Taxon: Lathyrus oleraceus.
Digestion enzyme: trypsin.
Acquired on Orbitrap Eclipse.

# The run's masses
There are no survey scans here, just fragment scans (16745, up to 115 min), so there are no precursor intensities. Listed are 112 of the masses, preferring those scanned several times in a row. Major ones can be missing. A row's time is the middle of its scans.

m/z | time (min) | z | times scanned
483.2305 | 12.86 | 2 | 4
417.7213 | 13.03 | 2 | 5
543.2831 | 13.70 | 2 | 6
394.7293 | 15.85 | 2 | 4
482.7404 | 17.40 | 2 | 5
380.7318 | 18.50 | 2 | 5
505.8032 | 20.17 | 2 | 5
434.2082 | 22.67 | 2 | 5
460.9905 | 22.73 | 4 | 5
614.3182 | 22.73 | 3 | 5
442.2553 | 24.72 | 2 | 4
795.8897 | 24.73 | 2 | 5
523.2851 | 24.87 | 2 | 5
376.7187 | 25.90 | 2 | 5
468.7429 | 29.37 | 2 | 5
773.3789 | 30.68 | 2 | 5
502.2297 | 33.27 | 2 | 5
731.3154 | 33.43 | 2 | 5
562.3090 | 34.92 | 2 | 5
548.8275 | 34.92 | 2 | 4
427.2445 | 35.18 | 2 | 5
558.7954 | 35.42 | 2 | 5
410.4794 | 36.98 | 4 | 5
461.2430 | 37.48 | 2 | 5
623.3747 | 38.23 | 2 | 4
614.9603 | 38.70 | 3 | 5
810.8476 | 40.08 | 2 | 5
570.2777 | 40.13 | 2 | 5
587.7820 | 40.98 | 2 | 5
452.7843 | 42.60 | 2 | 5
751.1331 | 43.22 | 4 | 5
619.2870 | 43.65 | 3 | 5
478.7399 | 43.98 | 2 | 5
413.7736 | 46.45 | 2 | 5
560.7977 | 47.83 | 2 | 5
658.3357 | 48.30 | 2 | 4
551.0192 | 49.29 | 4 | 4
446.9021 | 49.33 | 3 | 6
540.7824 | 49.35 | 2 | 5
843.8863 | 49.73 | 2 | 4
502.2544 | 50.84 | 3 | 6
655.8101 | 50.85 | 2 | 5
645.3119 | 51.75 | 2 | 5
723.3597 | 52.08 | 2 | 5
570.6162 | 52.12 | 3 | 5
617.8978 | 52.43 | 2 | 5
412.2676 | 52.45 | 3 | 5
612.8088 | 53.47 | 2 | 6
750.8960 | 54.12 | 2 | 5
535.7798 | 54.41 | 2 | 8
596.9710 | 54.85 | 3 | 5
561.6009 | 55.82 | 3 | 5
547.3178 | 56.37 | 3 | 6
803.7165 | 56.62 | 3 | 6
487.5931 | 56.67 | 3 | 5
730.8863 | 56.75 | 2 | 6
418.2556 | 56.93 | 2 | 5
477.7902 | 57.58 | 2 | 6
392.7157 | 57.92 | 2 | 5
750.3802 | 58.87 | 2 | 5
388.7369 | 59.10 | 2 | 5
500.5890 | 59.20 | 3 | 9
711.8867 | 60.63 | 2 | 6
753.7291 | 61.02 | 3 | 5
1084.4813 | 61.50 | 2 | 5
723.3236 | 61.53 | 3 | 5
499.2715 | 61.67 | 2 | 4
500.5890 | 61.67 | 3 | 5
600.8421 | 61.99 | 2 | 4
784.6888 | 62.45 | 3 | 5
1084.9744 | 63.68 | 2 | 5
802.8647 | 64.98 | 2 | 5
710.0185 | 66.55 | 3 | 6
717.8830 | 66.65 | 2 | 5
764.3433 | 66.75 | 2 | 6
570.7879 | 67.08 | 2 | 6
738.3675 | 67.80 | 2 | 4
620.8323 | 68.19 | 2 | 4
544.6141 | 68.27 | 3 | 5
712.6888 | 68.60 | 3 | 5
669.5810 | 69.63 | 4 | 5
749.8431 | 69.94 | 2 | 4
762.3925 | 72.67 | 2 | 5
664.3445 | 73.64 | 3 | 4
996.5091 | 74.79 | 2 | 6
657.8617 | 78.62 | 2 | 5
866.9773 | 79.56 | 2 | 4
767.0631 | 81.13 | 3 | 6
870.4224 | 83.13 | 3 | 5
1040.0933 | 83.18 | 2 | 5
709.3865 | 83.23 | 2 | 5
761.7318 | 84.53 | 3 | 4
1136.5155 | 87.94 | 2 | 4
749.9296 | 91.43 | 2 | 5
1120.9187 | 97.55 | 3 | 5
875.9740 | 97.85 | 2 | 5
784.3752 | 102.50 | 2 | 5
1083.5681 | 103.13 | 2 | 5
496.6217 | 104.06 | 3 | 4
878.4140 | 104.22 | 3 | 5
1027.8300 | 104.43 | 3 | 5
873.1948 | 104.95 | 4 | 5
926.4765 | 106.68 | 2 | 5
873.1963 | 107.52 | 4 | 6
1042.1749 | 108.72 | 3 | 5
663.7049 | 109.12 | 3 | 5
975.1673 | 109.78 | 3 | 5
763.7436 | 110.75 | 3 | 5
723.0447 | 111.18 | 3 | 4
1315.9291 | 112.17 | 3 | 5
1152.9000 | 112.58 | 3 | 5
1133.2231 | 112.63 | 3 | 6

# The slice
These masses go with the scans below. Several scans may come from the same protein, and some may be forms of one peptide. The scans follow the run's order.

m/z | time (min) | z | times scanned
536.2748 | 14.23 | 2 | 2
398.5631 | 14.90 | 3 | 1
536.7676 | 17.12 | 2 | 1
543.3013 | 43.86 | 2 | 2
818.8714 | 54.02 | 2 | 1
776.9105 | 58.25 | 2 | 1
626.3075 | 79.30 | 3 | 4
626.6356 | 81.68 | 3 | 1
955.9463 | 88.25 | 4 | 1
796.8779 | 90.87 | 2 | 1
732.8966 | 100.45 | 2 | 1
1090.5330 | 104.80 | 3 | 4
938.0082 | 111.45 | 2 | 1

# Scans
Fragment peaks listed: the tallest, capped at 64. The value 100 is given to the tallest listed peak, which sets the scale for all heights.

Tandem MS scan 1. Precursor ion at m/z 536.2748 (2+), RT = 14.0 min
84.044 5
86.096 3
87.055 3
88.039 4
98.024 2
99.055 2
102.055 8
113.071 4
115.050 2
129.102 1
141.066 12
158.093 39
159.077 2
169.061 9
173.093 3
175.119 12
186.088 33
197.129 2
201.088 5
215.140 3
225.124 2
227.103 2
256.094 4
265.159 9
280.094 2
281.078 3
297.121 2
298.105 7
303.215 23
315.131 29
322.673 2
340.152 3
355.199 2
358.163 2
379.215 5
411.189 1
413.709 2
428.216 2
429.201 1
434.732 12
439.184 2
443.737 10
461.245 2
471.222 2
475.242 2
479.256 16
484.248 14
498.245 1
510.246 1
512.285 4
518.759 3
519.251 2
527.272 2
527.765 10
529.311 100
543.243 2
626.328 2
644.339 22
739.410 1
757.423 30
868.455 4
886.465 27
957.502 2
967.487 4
Ions assigned: 175.119 y1 +R; 303.215 y2 +K; 529.311 y4 +PE; 265.159 y4++; 644.339 y5 +D; 322.673 y5++; 757.423 y6 +L; 379.215 y6++; 886.465 y7 +E; 443.737 y7++; 957.502 y8 +A; 479.256 y8++; 186.088 b2 +NA; 315.131 b3 +E; 428.216 b4 +L; 543.243 b5 +D; 512.285 y4-NH3; 626.328 y5-H2O; 739.410 y6-H2O; 868.455 y7-H2O; 434.732 y7-H2O++; 169.061 b2-NH3; 297.121 b3-H2O; 298.105 b3-NH3; 411.189 b4-NH3; 87.055 a1; 158.093 a2; 527.272 parent-H2O++; 527.765 parent-NH3++; 173.093 int. AE-CO; 201.088 int. AE; 227.103 int. PE; 340.152 int. ELD-H2O; 355.199 int. PEK; 358.163 int. ELD; 429.201 int. AELD; 84.044 imm(E-H2O); 86.096 imm(L/I); 88.039 imm(D); 102.055 imm(E)
Candidate sequences:
1) NAELDPEKR | 99%
Protein: Chlorophyll a-b binding protein, chloroplastic (KIW84_053733, A0A9D5AGK9)

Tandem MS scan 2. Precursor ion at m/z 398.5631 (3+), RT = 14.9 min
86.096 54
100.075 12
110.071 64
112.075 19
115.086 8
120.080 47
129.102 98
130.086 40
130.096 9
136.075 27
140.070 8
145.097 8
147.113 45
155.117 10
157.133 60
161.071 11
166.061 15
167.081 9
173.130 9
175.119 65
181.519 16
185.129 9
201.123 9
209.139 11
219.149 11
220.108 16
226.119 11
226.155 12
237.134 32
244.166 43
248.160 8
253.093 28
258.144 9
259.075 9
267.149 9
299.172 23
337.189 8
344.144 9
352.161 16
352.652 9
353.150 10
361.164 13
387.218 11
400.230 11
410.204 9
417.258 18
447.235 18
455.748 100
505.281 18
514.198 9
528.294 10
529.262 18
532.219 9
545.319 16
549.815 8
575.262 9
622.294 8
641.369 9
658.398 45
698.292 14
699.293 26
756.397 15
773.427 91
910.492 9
Ions assigned: 175.119 y1 +R; 417.258 y3 +NK; 545.319 y4 +Q; 658.398 y5 +L; 773.427 y6 +D; 387.218 y6++; 910.492 y7 +H; 455.748 y7++; 505.281 y8++ +V; 337.189 y8+++; 185.129 b2 +AI; 400.230 y3-NH3; 528.294 y4-NH3; 641.369 y5-NH3; 756.397 y6-NH3; 447.235 y7-NH3++; 157.133 a2; 209.139 int. VH-CO; 237.134 int. VH; 253.093 int. HD; 352.161 int. VHD; 86.096 imm(L/I); 110.071 imm(H)
Candidate sequences:
1) AIVHDLQNKR | 99%
Protein: Large ribosomal subunit protein uL4c (KIW84_046333, A0A9D4XMU7)

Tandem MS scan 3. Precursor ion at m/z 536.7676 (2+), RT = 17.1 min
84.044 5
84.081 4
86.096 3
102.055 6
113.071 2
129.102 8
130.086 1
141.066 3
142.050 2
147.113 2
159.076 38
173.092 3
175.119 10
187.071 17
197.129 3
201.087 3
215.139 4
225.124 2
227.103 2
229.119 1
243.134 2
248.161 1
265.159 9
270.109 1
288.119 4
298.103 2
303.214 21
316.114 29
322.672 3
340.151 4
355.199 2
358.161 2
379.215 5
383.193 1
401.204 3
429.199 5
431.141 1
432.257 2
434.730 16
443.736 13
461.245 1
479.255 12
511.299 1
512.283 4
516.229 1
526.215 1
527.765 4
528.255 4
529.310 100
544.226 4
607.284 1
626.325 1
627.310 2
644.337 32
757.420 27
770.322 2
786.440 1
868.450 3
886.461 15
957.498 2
Against scan 1, this peptide measures about 0.99 Da heavier. The peaks in common include that scan's y5, y5++, y6, y6++, y7, y7++, y8 and y8++. Shifted by that mass: that scan's b2 to 187.071, b3 to 316.114, b4 to 429.199, b5 to 544.226.
Ions assigned: 175.119 y1 +R; 303.214 y2 +K; 432.257 y3 +E; 529.310 y4 +P; 265.159 y4++; 644.337 y5 +D; 322.672 y5++; 757.420 y6 +L; 379.215 y6++; 886.461 y7 +E; 443.736 y7++; 957.498 y8 +A; 479.255 y8++; 187.071 b2 +N(deam)A; 316.114 b3 +E; 429.199 b4 +L; 544.226 b5 +D; 770.322 b7 +PE; 511.299 y4-H2O; 512.283 y4-NH3; 626.325 y5-H2O; 627.310 y5-NH3; 868.450 y7-H2O; 434.730 y7-H2O++; 298.103 b3-H2O; 526.215 b5-H2O; 159.076 a2; 288.119 a3; 401.204 a4; 516.229 a5; 527.765 parent-H2O++; 528.255 parent-NH3++; 173.092 int. AE-CO; 201.087 int. AE; 215.139 int. EL-CO; 225.124 int. EL-H2O; 227.103 int. PE; 229.119 int. LD; 243.134 int. EL; 340.151 int. ELD-H2O; 355.199 int. PEK; 358.161 int. ELD; 84.044 imm(E-H2O); 84.081 imm(K-NH3); 86.096 imm(L/I); 102.055 imm(E)
Candidate sequences:
1) N(deam)AELDPEKR | 99%
Protein: Chlorophyll a-b binding protein, chloroplastic (KIW84_053733, A0A9D5AGK9)

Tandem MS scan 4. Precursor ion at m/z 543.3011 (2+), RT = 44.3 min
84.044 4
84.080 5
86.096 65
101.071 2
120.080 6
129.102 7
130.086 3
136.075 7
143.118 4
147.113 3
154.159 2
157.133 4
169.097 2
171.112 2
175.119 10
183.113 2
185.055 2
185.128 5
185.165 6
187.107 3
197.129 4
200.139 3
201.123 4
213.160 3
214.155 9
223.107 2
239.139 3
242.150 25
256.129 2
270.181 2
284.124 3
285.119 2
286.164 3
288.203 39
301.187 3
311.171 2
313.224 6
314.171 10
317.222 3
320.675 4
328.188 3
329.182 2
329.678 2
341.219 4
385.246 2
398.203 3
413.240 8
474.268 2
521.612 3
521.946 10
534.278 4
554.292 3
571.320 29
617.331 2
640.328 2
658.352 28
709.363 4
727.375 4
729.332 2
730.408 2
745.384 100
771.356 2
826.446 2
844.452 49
Ions assigned: 175.119 y1 +R; 288.203 y2 +L; 474.268 y4 +AD; 571.320 y5 +P; 286.164 y5++; 658.352 y6 +S; 329.678 y6++; 745.384 y7 +S; 844.452 y8 +V; 242.150 b3 +AGI; 341.219 b4 +V; 554.292 y5-NH3; 320.675 y6-H2O++; 727.375 y7-H2O; 826.446 y8-H2O; 101.071 a2; 214.155 a3; 313.224 a4; 143.118 int. GI-CO; 169.097 int. PA; 171.112 int. GI; 185.165 int. IV-CO; 187.107 int. VS; 213.160 int. IV; 256.129 int. SPA; 270.181 int. GIV; 284.124 int. PAD; 86.096 imm(L/I)
Candidate sequences:
1) AGIVSSPADLR | 99%
Protein: Protein root UVB sensitive 2 (KIW84_032055, A0A9D5B1Q2)

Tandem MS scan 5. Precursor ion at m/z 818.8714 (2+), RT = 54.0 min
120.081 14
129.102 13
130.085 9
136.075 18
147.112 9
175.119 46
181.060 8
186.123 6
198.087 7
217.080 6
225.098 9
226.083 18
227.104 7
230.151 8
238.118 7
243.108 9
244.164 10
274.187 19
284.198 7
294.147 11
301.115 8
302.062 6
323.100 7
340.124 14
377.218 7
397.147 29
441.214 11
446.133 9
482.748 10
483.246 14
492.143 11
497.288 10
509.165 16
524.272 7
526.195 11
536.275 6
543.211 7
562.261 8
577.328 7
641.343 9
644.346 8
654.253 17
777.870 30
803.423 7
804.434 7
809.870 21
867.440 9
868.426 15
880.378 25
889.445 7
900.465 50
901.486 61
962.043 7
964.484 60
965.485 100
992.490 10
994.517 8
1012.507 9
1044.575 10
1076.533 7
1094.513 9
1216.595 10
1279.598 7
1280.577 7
Ions assigned: 147.112 y1 +K; 294.147 y2 +M(ox); 441.214 y3 +F; 641.343 y5 +SL; 867.440 y7 +PE; 964.484 y8 +P; 482.748 y8++; 1279.598 y11 +GEE; 243.108 b2 +QN; 543.211 b5 +NGE; 129.102 y1-H2O; 130.085 y1-NH3; 230.151 y2-CH4SO; 377.218 y3-CH4SO; 225.098 b2-H2O; 226.083 b2-NH3; 340.124 b3-NH3; 397.147 b4-NH3; 526.195 b5-NH3; 654.253 b6-H2O; 809.870 parent-NH3++; 301.115 int. NGE; 524.272 int. PPESL; 120.081 imm(F); 483.246 y8++ M+1; 965.485 y8 M+1
Candidate sequences:
1) QNNGEEPPESLFM(ox)K at M+1 | 99%
Protein: Tubulin alpha-6 chain (KIW84_065747, A0A9D4WHQ0)

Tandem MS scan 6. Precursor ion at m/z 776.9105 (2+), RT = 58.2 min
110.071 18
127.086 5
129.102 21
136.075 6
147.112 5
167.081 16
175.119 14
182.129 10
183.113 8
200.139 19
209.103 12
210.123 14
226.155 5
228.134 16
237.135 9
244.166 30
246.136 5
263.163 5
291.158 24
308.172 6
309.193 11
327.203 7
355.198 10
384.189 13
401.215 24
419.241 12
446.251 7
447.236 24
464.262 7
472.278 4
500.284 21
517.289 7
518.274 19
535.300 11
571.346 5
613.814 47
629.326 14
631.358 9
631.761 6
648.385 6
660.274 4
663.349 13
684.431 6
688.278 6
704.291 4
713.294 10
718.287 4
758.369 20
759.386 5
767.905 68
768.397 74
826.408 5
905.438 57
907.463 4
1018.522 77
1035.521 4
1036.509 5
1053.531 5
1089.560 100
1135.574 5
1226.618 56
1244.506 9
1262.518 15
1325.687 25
Ions assigned: 175.119 y1 +R; 401.215 y3 +PE; 500.284 y4 +V; 629.326 y5 +E; 758.369 y6 +E; 905.438 y7 +F; 1018.522 y8 +L; 1089.560 y9 +A; 1226.618 y10 +H; 613.814 y10++; 1325.687 y11 +V; 663.349 y11++; 228.134 b2 +QV; 327.203 b3 +V; 464.262 b4 +H; 535.300 b5 +A; 648.385 b6 +L; 1053.531 b9 +FEE; 384.189 y3-NH3; 210.123 b2-H2O; 309.193 b3-H2O; 446.251 b4-H2O; 447.236 b4-NH3; 517.289 b5-H2O; 518.274 b5-NH3; 631.358 b6-NH3; 907.463 b8-NH3; 1035.521 b9-H2O; 1036.509 b9-NH3; 1135.574 b10-NH3; 200.139 a2; 767.905 parent-H2O++; 768.397 parent-NH3++; 209.103 int. HA; 237.135 int. VH; 308.172 int. VHA; 110.071 imm(H)
Candidate sequences:
1) QVVHALFEEVPER | 99%
Protein: Large ribosomal subunit protein bL17c (KIW84_054175, A0A9D5AH55)

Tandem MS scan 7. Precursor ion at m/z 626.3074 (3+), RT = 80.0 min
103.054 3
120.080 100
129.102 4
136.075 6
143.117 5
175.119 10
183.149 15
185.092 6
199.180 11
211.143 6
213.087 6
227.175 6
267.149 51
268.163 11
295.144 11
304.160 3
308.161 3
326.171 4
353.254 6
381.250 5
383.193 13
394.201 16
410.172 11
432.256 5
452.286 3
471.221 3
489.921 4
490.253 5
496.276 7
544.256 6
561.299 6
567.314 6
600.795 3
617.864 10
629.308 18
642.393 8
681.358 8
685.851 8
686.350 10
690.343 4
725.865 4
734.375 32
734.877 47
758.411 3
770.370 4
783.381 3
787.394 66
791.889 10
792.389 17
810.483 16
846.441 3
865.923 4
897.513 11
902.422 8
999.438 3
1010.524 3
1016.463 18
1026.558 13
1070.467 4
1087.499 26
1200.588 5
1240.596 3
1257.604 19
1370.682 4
Ions assigned: 175.119 y1 +R; 304.160 y2 +E; 432.256 y3 +K; 561.299 y4 +E; 690.343 y5 +E; 787.394 y6 +P; 394.201 y6++; 902.422 y7 +D; 1016.463 y8 +N; 1087.499 y9 +A; 544.256 y9++; 1200.588 y10 +L; 600.795 y10++; 1257.604 y11 +G; 629.308 y11++; 1370.682 y12 +L; 685.851 y12++; 734.375 y13++ +P; 489.921 y13+++; 791.889 y14++ +D; 295.144 b2 +FF; 410.172 b3 +D; 770.370 y6-NH3; 999.438 y8-NH3; 1070.467 y9-NH3; 725.865 y13-NH3++; 783.381 y14-NH3++; 267.149 a2; 183.149 int. PL-CO; 185.092 int. DP-CO; 211.143 int. PL; 213.087 int. DP; 268.163 int. PLG; 326.171 int. DPL; 381.250 int. PLGL; 383.193 int. DPLG; 452.286 int. PLGLA; 120.080 imm(F); 490.253 y13+++ M+1; 686.350 y12++ M+1; 734.877 y13++ M+1; 792.389 y14++ M+1
Candidate sequences:
1) FFDPLGLANDPEEKER | 99%
Protein: Chlorophyll a-b binding protein, chloroplastic (KIW84_053733, A0A9D5AGK9)

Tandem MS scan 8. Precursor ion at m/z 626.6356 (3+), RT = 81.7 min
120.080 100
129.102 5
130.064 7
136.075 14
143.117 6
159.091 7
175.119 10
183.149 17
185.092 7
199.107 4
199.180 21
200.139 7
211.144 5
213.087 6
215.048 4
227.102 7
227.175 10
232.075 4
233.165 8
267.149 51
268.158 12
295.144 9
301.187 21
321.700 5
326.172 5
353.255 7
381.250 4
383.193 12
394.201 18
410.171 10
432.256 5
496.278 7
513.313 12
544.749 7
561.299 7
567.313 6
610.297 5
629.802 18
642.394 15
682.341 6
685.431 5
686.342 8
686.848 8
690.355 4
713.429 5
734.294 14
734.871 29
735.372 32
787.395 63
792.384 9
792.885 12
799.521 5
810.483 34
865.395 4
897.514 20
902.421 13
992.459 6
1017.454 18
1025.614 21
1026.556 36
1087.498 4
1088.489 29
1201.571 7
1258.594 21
Compared with scan 7, this peptide measures about 0.98 Da heavier. The peaks in common include that scan's b2, b3, y1, y3, y4, y6, y6++ and y7. Moved by the same mass, divided by the ion's charge: scan 7's y8 to 1017.454, y9 to 1088.489, y9++ to 544.749, y10 to 1201.571, y11 to 1258.594.
Ions assigned: 175.119 y1 +R; 432.256 y3 +KE; 561.299 y4 +E; 787.395 y6 +PE; 394.201 y6++; 902.421 y7 +D; 1017.454 y8 +N(deam); 1088.489 y9 +A; 544.749 y9++; 1201.571 y10 +L; 1258.594 y11 +G; 629.802 y11++; 686.342 y12++ +L; 734.871 y13++ +P; 792.384 y14++ +D; 295.144 b2 +FF; 410.171 b3 +D; 267.149 a2; 183.149 int. PL-CO; 185.092 int. DP-CO; 199.107 int. PE-CO; 211.144 int. PL; 213.087 int. DP; 227.102 int. PE; 326.172 int. DPL; 381.250 int. PLGL; 383.193 int. DPLG; 567.313 int. PLGLAN(deam); 120.080 imm(F); 686.848 y12++ M+1; 735.372 y13++ M+1; 792.885 y14++ M+1
Candidate sequences:
1) FFDPLGLAN(deam)DPEEKER | 99%
Protein: Chlorophyll a-b binding protein, chloroplastic (KIW84_053733, A0A9D5AGK9)

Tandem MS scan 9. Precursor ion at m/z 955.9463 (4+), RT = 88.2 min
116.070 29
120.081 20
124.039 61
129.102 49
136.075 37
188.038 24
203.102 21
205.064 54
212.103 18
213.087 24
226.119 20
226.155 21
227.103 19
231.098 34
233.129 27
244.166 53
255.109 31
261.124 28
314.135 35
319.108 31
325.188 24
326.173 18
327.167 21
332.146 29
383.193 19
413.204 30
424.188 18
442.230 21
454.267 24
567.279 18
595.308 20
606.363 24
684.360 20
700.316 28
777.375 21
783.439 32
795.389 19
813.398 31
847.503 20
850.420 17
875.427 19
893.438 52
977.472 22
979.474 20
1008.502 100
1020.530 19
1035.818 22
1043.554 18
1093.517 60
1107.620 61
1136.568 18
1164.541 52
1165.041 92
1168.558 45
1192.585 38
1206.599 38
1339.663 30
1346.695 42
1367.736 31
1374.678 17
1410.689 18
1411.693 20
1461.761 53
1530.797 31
Ions assigned: 244.166 y2 +PK; 606.363 y5 +KSF; 979.474 y8 +EED; 327.167 y8+++; 1093.517 y9 +N; 1192.585 y10 +V; 1339.663 y11 +F; 1410.689 y12 +A; 1164.541 y20++; 205.064 b2 +GM(ox); 319.108 b3 +N; 129.102 y1-H2O; 226.155 y2-H2O; 255.109 b3-CH4SO; 120.081 imm(F); 136.075 imm(Y); 1165.041 y20++ M+1; 1411.693 y12 M+1
Candidate sequences:
1) GM(ox)NPTSLLEDYKQPNYGLDEEAFVNEEDKSFPK | 90%
Protein: Tubulin alpha-6 chain (KIW84_065747, A0A9D4WHQ0)

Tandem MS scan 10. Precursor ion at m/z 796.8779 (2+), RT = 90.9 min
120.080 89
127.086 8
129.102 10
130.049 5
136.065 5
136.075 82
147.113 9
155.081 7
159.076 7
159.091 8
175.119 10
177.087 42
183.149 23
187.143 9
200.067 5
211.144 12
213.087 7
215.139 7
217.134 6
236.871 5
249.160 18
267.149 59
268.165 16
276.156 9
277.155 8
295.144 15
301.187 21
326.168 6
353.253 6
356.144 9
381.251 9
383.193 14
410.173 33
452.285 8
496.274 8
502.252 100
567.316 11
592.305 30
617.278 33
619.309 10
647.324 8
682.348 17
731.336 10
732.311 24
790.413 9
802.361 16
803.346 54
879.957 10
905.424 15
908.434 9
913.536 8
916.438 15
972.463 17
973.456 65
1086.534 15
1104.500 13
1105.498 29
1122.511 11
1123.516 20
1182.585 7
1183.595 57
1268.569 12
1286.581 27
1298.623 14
Compared with scan 8, this peptide measures about 285.14 Da lighter. The peaks in common include that scan's b2 and b3. Moved by the same mass: scan 8's y3 to 147.113 (y1 here), y4 to 276.156 (y2 here), y6 to 502.252 (y4 here), y7 to 617.278 (y5 here), y8 to 732.311 (y6 here).
Ions assigned: 147.113 y1 +K; 276.156 y2 +E; 502.252 y4 +PE; 617.278 y5 +D; 732.311 y6 +N(deam); 803.346 y7 +A; 916.438 y8 +L; 973.456 y9 +G; 1086.534 y10 +L; 1183.595 y11 +P; 592.305 y11++; 1298.623 y12 +D; 295.144 b2 +FF; 410.173 b3 +D; 790.413 b7; 129.102 y1-H2O; 267.149 a2; 183.149 int. PL-CO; 211.144 int. PL; 213.087 int. DP; 268.165 int. PLG; 356.144 int. PEE; 381.251 int. PLGL; 383.193 int. DPLG; 567.316 int. PLGLAN(deam); 120.080 imm(F)
Candidate sequences:
1) FFDPLGLAN(deam)DPEEK | 99%
Protein: Chlorophyll a-b binding protein, chloroplastic (KIW84_053733, A0A9D5AGK9)

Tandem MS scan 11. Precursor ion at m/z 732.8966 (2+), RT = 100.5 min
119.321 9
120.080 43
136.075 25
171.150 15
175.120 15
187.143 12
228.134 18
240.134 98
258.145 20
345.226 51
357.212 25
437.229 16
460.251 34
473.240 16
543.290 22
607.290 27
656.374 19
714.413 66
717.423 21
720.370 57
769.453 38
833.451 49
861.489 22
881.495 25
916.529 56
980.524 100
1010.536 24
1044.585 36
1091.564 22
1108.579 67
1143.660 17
Ions assigned: 175.120 y1 +R; 345.226 y3 +GL; 460.251 y4 +N(deam); 607.290 y5 +M(ox); 720.370 y6 +L; 833.451 y7 +L; 980.524 y8 +F; 1108.579 y9 +Q; 258.145 b3 +ASV; 357.212 b4 +V; 543.290 y5-CH4SO; 656.374 y6-CH4SO; 769.453 y7-CH4SO; 916.529 y8-CH4SO; 1044.585 y9-CH4SO; 1091.564 y9-NH3; 1143.660 y10-CH4SO; 240.134 b3-H2O; 228.134 int. VQ; 120.080 imm(F)
Candidate sequences:
1) ASVVQFLLM(ox)N(deam)GLR | 99%
Protein: mTERF protein (KIW84_014242, A0A9D5GYV8)

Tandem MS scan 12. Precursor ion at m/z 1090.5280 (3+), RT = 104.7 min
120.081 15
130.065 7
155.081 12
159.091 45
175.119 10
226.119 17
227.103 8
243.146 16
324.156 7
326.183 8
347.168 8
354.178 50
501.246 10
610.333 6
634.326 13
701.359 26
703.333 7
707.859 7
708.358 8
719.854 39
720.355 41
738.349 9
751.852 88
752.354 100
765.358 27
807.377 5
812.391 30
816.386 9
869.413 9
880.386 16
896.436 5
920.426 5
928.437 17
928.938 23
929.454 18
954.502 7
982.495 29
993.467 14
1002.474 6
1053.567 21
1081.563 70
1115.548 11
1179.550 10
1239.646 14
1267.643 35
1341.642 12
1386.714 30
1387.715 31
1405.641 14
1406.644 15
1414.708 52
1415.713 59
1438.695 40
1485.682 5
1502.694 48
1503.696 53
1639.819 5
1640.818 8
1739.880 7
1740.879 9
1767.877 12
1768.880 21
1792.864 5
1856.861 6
Ions assigned: 175.119 y1 +R; 347.168 y3 +GD; 765.358 y7; 880.386 y8 +D; 993.467 y9 +L; 1179.550 y10 +W; 1405.641 y12 +PE; 1502.694 y13 +P; 751.852 y13++; 928.437 y17++; 610.333 b5; 812.391 b7 +SD; 869.413 b8 +G; 982.495 b9 +L; 1081.563 b10 +V; 1267.643 b11 +W; 634.326 b11++; 1414.708 b12 +F; 707.859 b12++; 1639.819 b15 +PGA; 1767.877 b16 +Q; 701.359 y7-CH4SO; 816.386 y8-CH4SO; 1115.548 y10-CH4SO; 1341.642 y12-CH4SO; 1438.695 y13-CH4SO; 1485.682 y13-NH3; 719.854 y13-CH4SO++; 896.436 y17-CH4SO++; 120.081 b2-NH3++; 954.502 a9; 1053.567 a10; 1239.646 a11; 1386.714 a12; 1739.880 a16; 155.081 int. PG; 226.119 int. QP; 227.103 int. PE; 324.156 int. PPE; 354.178 int. PGAQ; 738.349 int. PPEWLD; 159.091 imm(W); 708.358 b12++ M+1; 720.355 y13-CH4SO++ M+1; 752.354 y13++ M+1; 928.938 y17++ M+1; 1387.715 a12 M+1; 1406.644 y12 M+1; 1415.713 b12 M+1; 1503.696 y13 M+1; 1640.818 b15 M+1; 1740.879 a16 M+1; 1768.880 b16 M+1
Candidate sequences:
1) VRQPESDGLVWFPGAQPPEWLDGTM(ox)IGDR | 99%
Protein: Chlorophyll a-b binding protein, chloroplastic (KIW84_053733, A0A9D5AGK9)

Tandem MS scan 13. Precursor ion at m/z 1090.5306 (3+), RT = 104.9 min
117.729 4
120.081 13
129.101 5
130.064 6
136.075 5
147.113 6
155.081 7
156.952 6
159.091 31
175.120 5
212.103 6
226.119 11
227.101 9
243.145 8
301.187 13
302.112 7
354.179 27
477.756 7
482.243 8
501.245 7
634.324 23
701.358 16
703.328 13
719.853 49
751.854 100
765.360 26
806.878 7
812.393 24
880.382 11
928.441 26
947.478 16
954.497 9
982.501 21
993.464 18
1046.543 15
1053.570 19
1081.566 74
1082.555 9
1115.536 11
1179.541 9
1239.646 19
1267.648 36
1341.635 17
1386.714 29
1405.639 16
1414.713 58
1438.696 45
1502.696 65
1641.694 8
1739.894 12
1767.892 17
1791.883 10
The same precursor as scan 12 and at about the same time. Recurring here: that scan's y7, y8, y9, y10, y12, y13, y13++ and y17++.
Ions assigned: 175.120 y1 +R; 765.360 y7; 880.382 y8 +D; 993.464 y9 +L; 1179.541 y10 +W; 1405.639 y12 +PE; 703.328 y12++; 1502.696 y13 +P; 751.854 y13++; 928.441 y17++; 812.393 b7; 982.501 b9 +GL; 1081.566 b10 +V; 1267.648 b11 +W; 634.324 b11++; 1414.713 b12 +F; 1767.892 b16; 701.358 y7-CH4SO; 1438.696 y13-CH4SO; 719.853 y13-CH4SO++; 806.878 y14-H2O++; 1791.883 y17-CH4SO; 120.081 b2-NH3++; 1053.570 a10; 1239.646 a11; 1386.714 a12; 1739.894 a16; 155.081 int. PG; 226.119 int. QP; 227.101 int. PE; 354.179 int. PGAQ; 159.091 imm(W)
Candidate sequences:
1) VRQPESDGLVWFPGAQPPEWLDGTM(ox)IGDR | 90%
Protein: Chlorophyll a-b binding protein, chloroplastic (KIW84_053733, A0A9D5AGK9)

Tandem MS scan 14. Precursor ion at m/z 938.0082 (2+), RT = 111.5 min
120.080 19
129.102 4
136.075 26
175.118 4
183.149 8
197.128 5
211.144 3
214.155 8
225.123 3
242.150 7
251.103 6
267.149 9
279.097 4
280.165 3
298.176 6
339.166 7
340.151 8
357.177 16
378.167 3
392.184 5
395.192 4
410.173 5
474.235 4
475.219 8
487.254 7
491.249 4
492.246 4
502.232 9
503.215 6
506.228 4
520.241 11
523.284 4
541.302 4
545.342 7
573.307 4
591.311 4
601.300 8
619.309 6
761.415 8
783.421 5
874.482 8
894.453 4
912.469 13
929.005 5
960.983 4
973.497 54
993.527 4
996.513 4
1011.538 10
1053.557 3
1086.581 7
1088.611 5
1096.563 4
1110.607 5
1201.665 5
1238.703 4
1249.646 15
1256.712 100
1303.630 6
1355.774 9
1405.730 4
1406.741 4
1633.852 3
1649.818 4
Ions assigned: 874.482 y8; 1088.611 y10 +TI; 1256.712 y12 +PA; 1355.774 y13 +V; 1633.852 y15 +DY; 242.150 b2 +QL; 357.177 b3 +D; 520.241 b4 +Y; 619.309 b5 +V; 129.102 y1-H2O; 1238.703 y12-H2O; 225.123 b2-NH3; 339.166 b3-H2O; 340.151 b3-NH3; 502.232 b4-H2O; 503.215 b4-NH3; 601.300 b5-H2O; 214.155 a2; 492.246 a4; 591.311 a5; 929.005 parent-H2O++; 197.128 int. VP; 251.103 int. DY-CO; 279.097 int. DY; 378.167 int. DYV; 392.184 int. LDY; 475.219 int. DYVP; 491.249 int. LDYV; 136.075 imm(Y)
Candidate sequences:
1) QLDYVPATISALEEVVK | 90%
Protein: (S)-2-hydroxy-acid oxidase (KIW84_010118, A0A9D5B9C1)
Probable second peptide in the scan: FFDPLSLAGTIENGVYIPDTDKLER/3 at m/z 937.48, with 175.118 y1; 410.173 b3; 545.342 y4; 761.415 y6; 973.497 y8; 1086.581 y9; 1249.646 y10; 1405.730 y12

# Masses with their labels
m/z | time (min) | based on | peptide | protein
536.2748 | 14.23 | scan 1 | NAELDPEKR | Chlorophyll a-b binding protein, chloroplastic (A0A9D5AGK9)
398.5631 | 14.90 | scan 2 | AIVHDLQNKR | Large ribosomal subunit protein uL4c (A0A9D4XMU7)
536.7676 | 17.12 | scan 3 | N(deam)AELDPEKR | Chlorophyll a-b binding protein, chloroplastic (A0A9D5AGK9)
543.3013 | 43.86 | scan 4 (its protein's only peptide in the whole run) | AGIVSSPADLR | Protein root UVB sensitive 2 (A0A9D5B1Q2) (rests on one peptide)
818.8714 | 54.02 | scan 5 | QNNGEEPPESLFM(ox)K at M+1 | Tubulin alpha-6 chain (A0A9D4WHQ0)
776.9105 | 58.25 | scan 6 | QVVHALFEEVPER | Large ribosomal subunit protein bL17c (A0A9D5AH55)
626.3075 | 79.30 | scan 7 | FFDPLGLANDPEEKER | Chlorophyll a-b binding protein, chloroplastic (A0A9D5AGK9)
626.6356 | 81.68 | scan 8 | FFDPLGLAN(deam)DPEEKER | Chlorophyll a-b binding protein, chloroplastic (A0A9D5AGK9)
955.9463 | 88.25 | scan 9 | GM(ox)NPTSLLEDYKQPNYGLDEEAFVNEEDKSFPK | Tubulin alpha-6 chain (A0A9D4WHQ0)
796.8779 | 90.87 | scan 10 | FFDPLGLAN(deam)DPEEK | Chlorophyll a-b binding protein, chloroplastic (A0A9D5AGK9)
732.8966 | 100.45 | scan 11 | ASVVQFLLM(ox)N(deam)GLR | mTERF protein (A0A9D5GYV8)
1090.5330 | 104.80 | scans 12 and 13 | VRQPESDGLVWFPGAQPPEWLDGTM(ox)IGDR | Chlorophyll a-b binding protein, chloroplastic (A0A9D5AGK9)
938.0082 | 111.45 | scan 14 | QLDYVPATISALEEVVK | (S)-2-hydroxy-acid oxidase (A0A9D5B9C1)

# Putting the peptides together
- Scans 1, 3, 7, 8, 10, 12 and 13: 4 peptides of Chlorophyll a-b binding protein, chloroplastic (KIW84_053733, A0A9D5AGK9). These scans cover residues 49-77, 208-216 and 223-238 of its 277 residues.
- Scans 5 and 9: 2 peptides of Tubulin alpha-6 chain (KIW84_065747, A0A9D4WHQ0). These scans cover residues 60-73 and 79-111 of its 215 residues.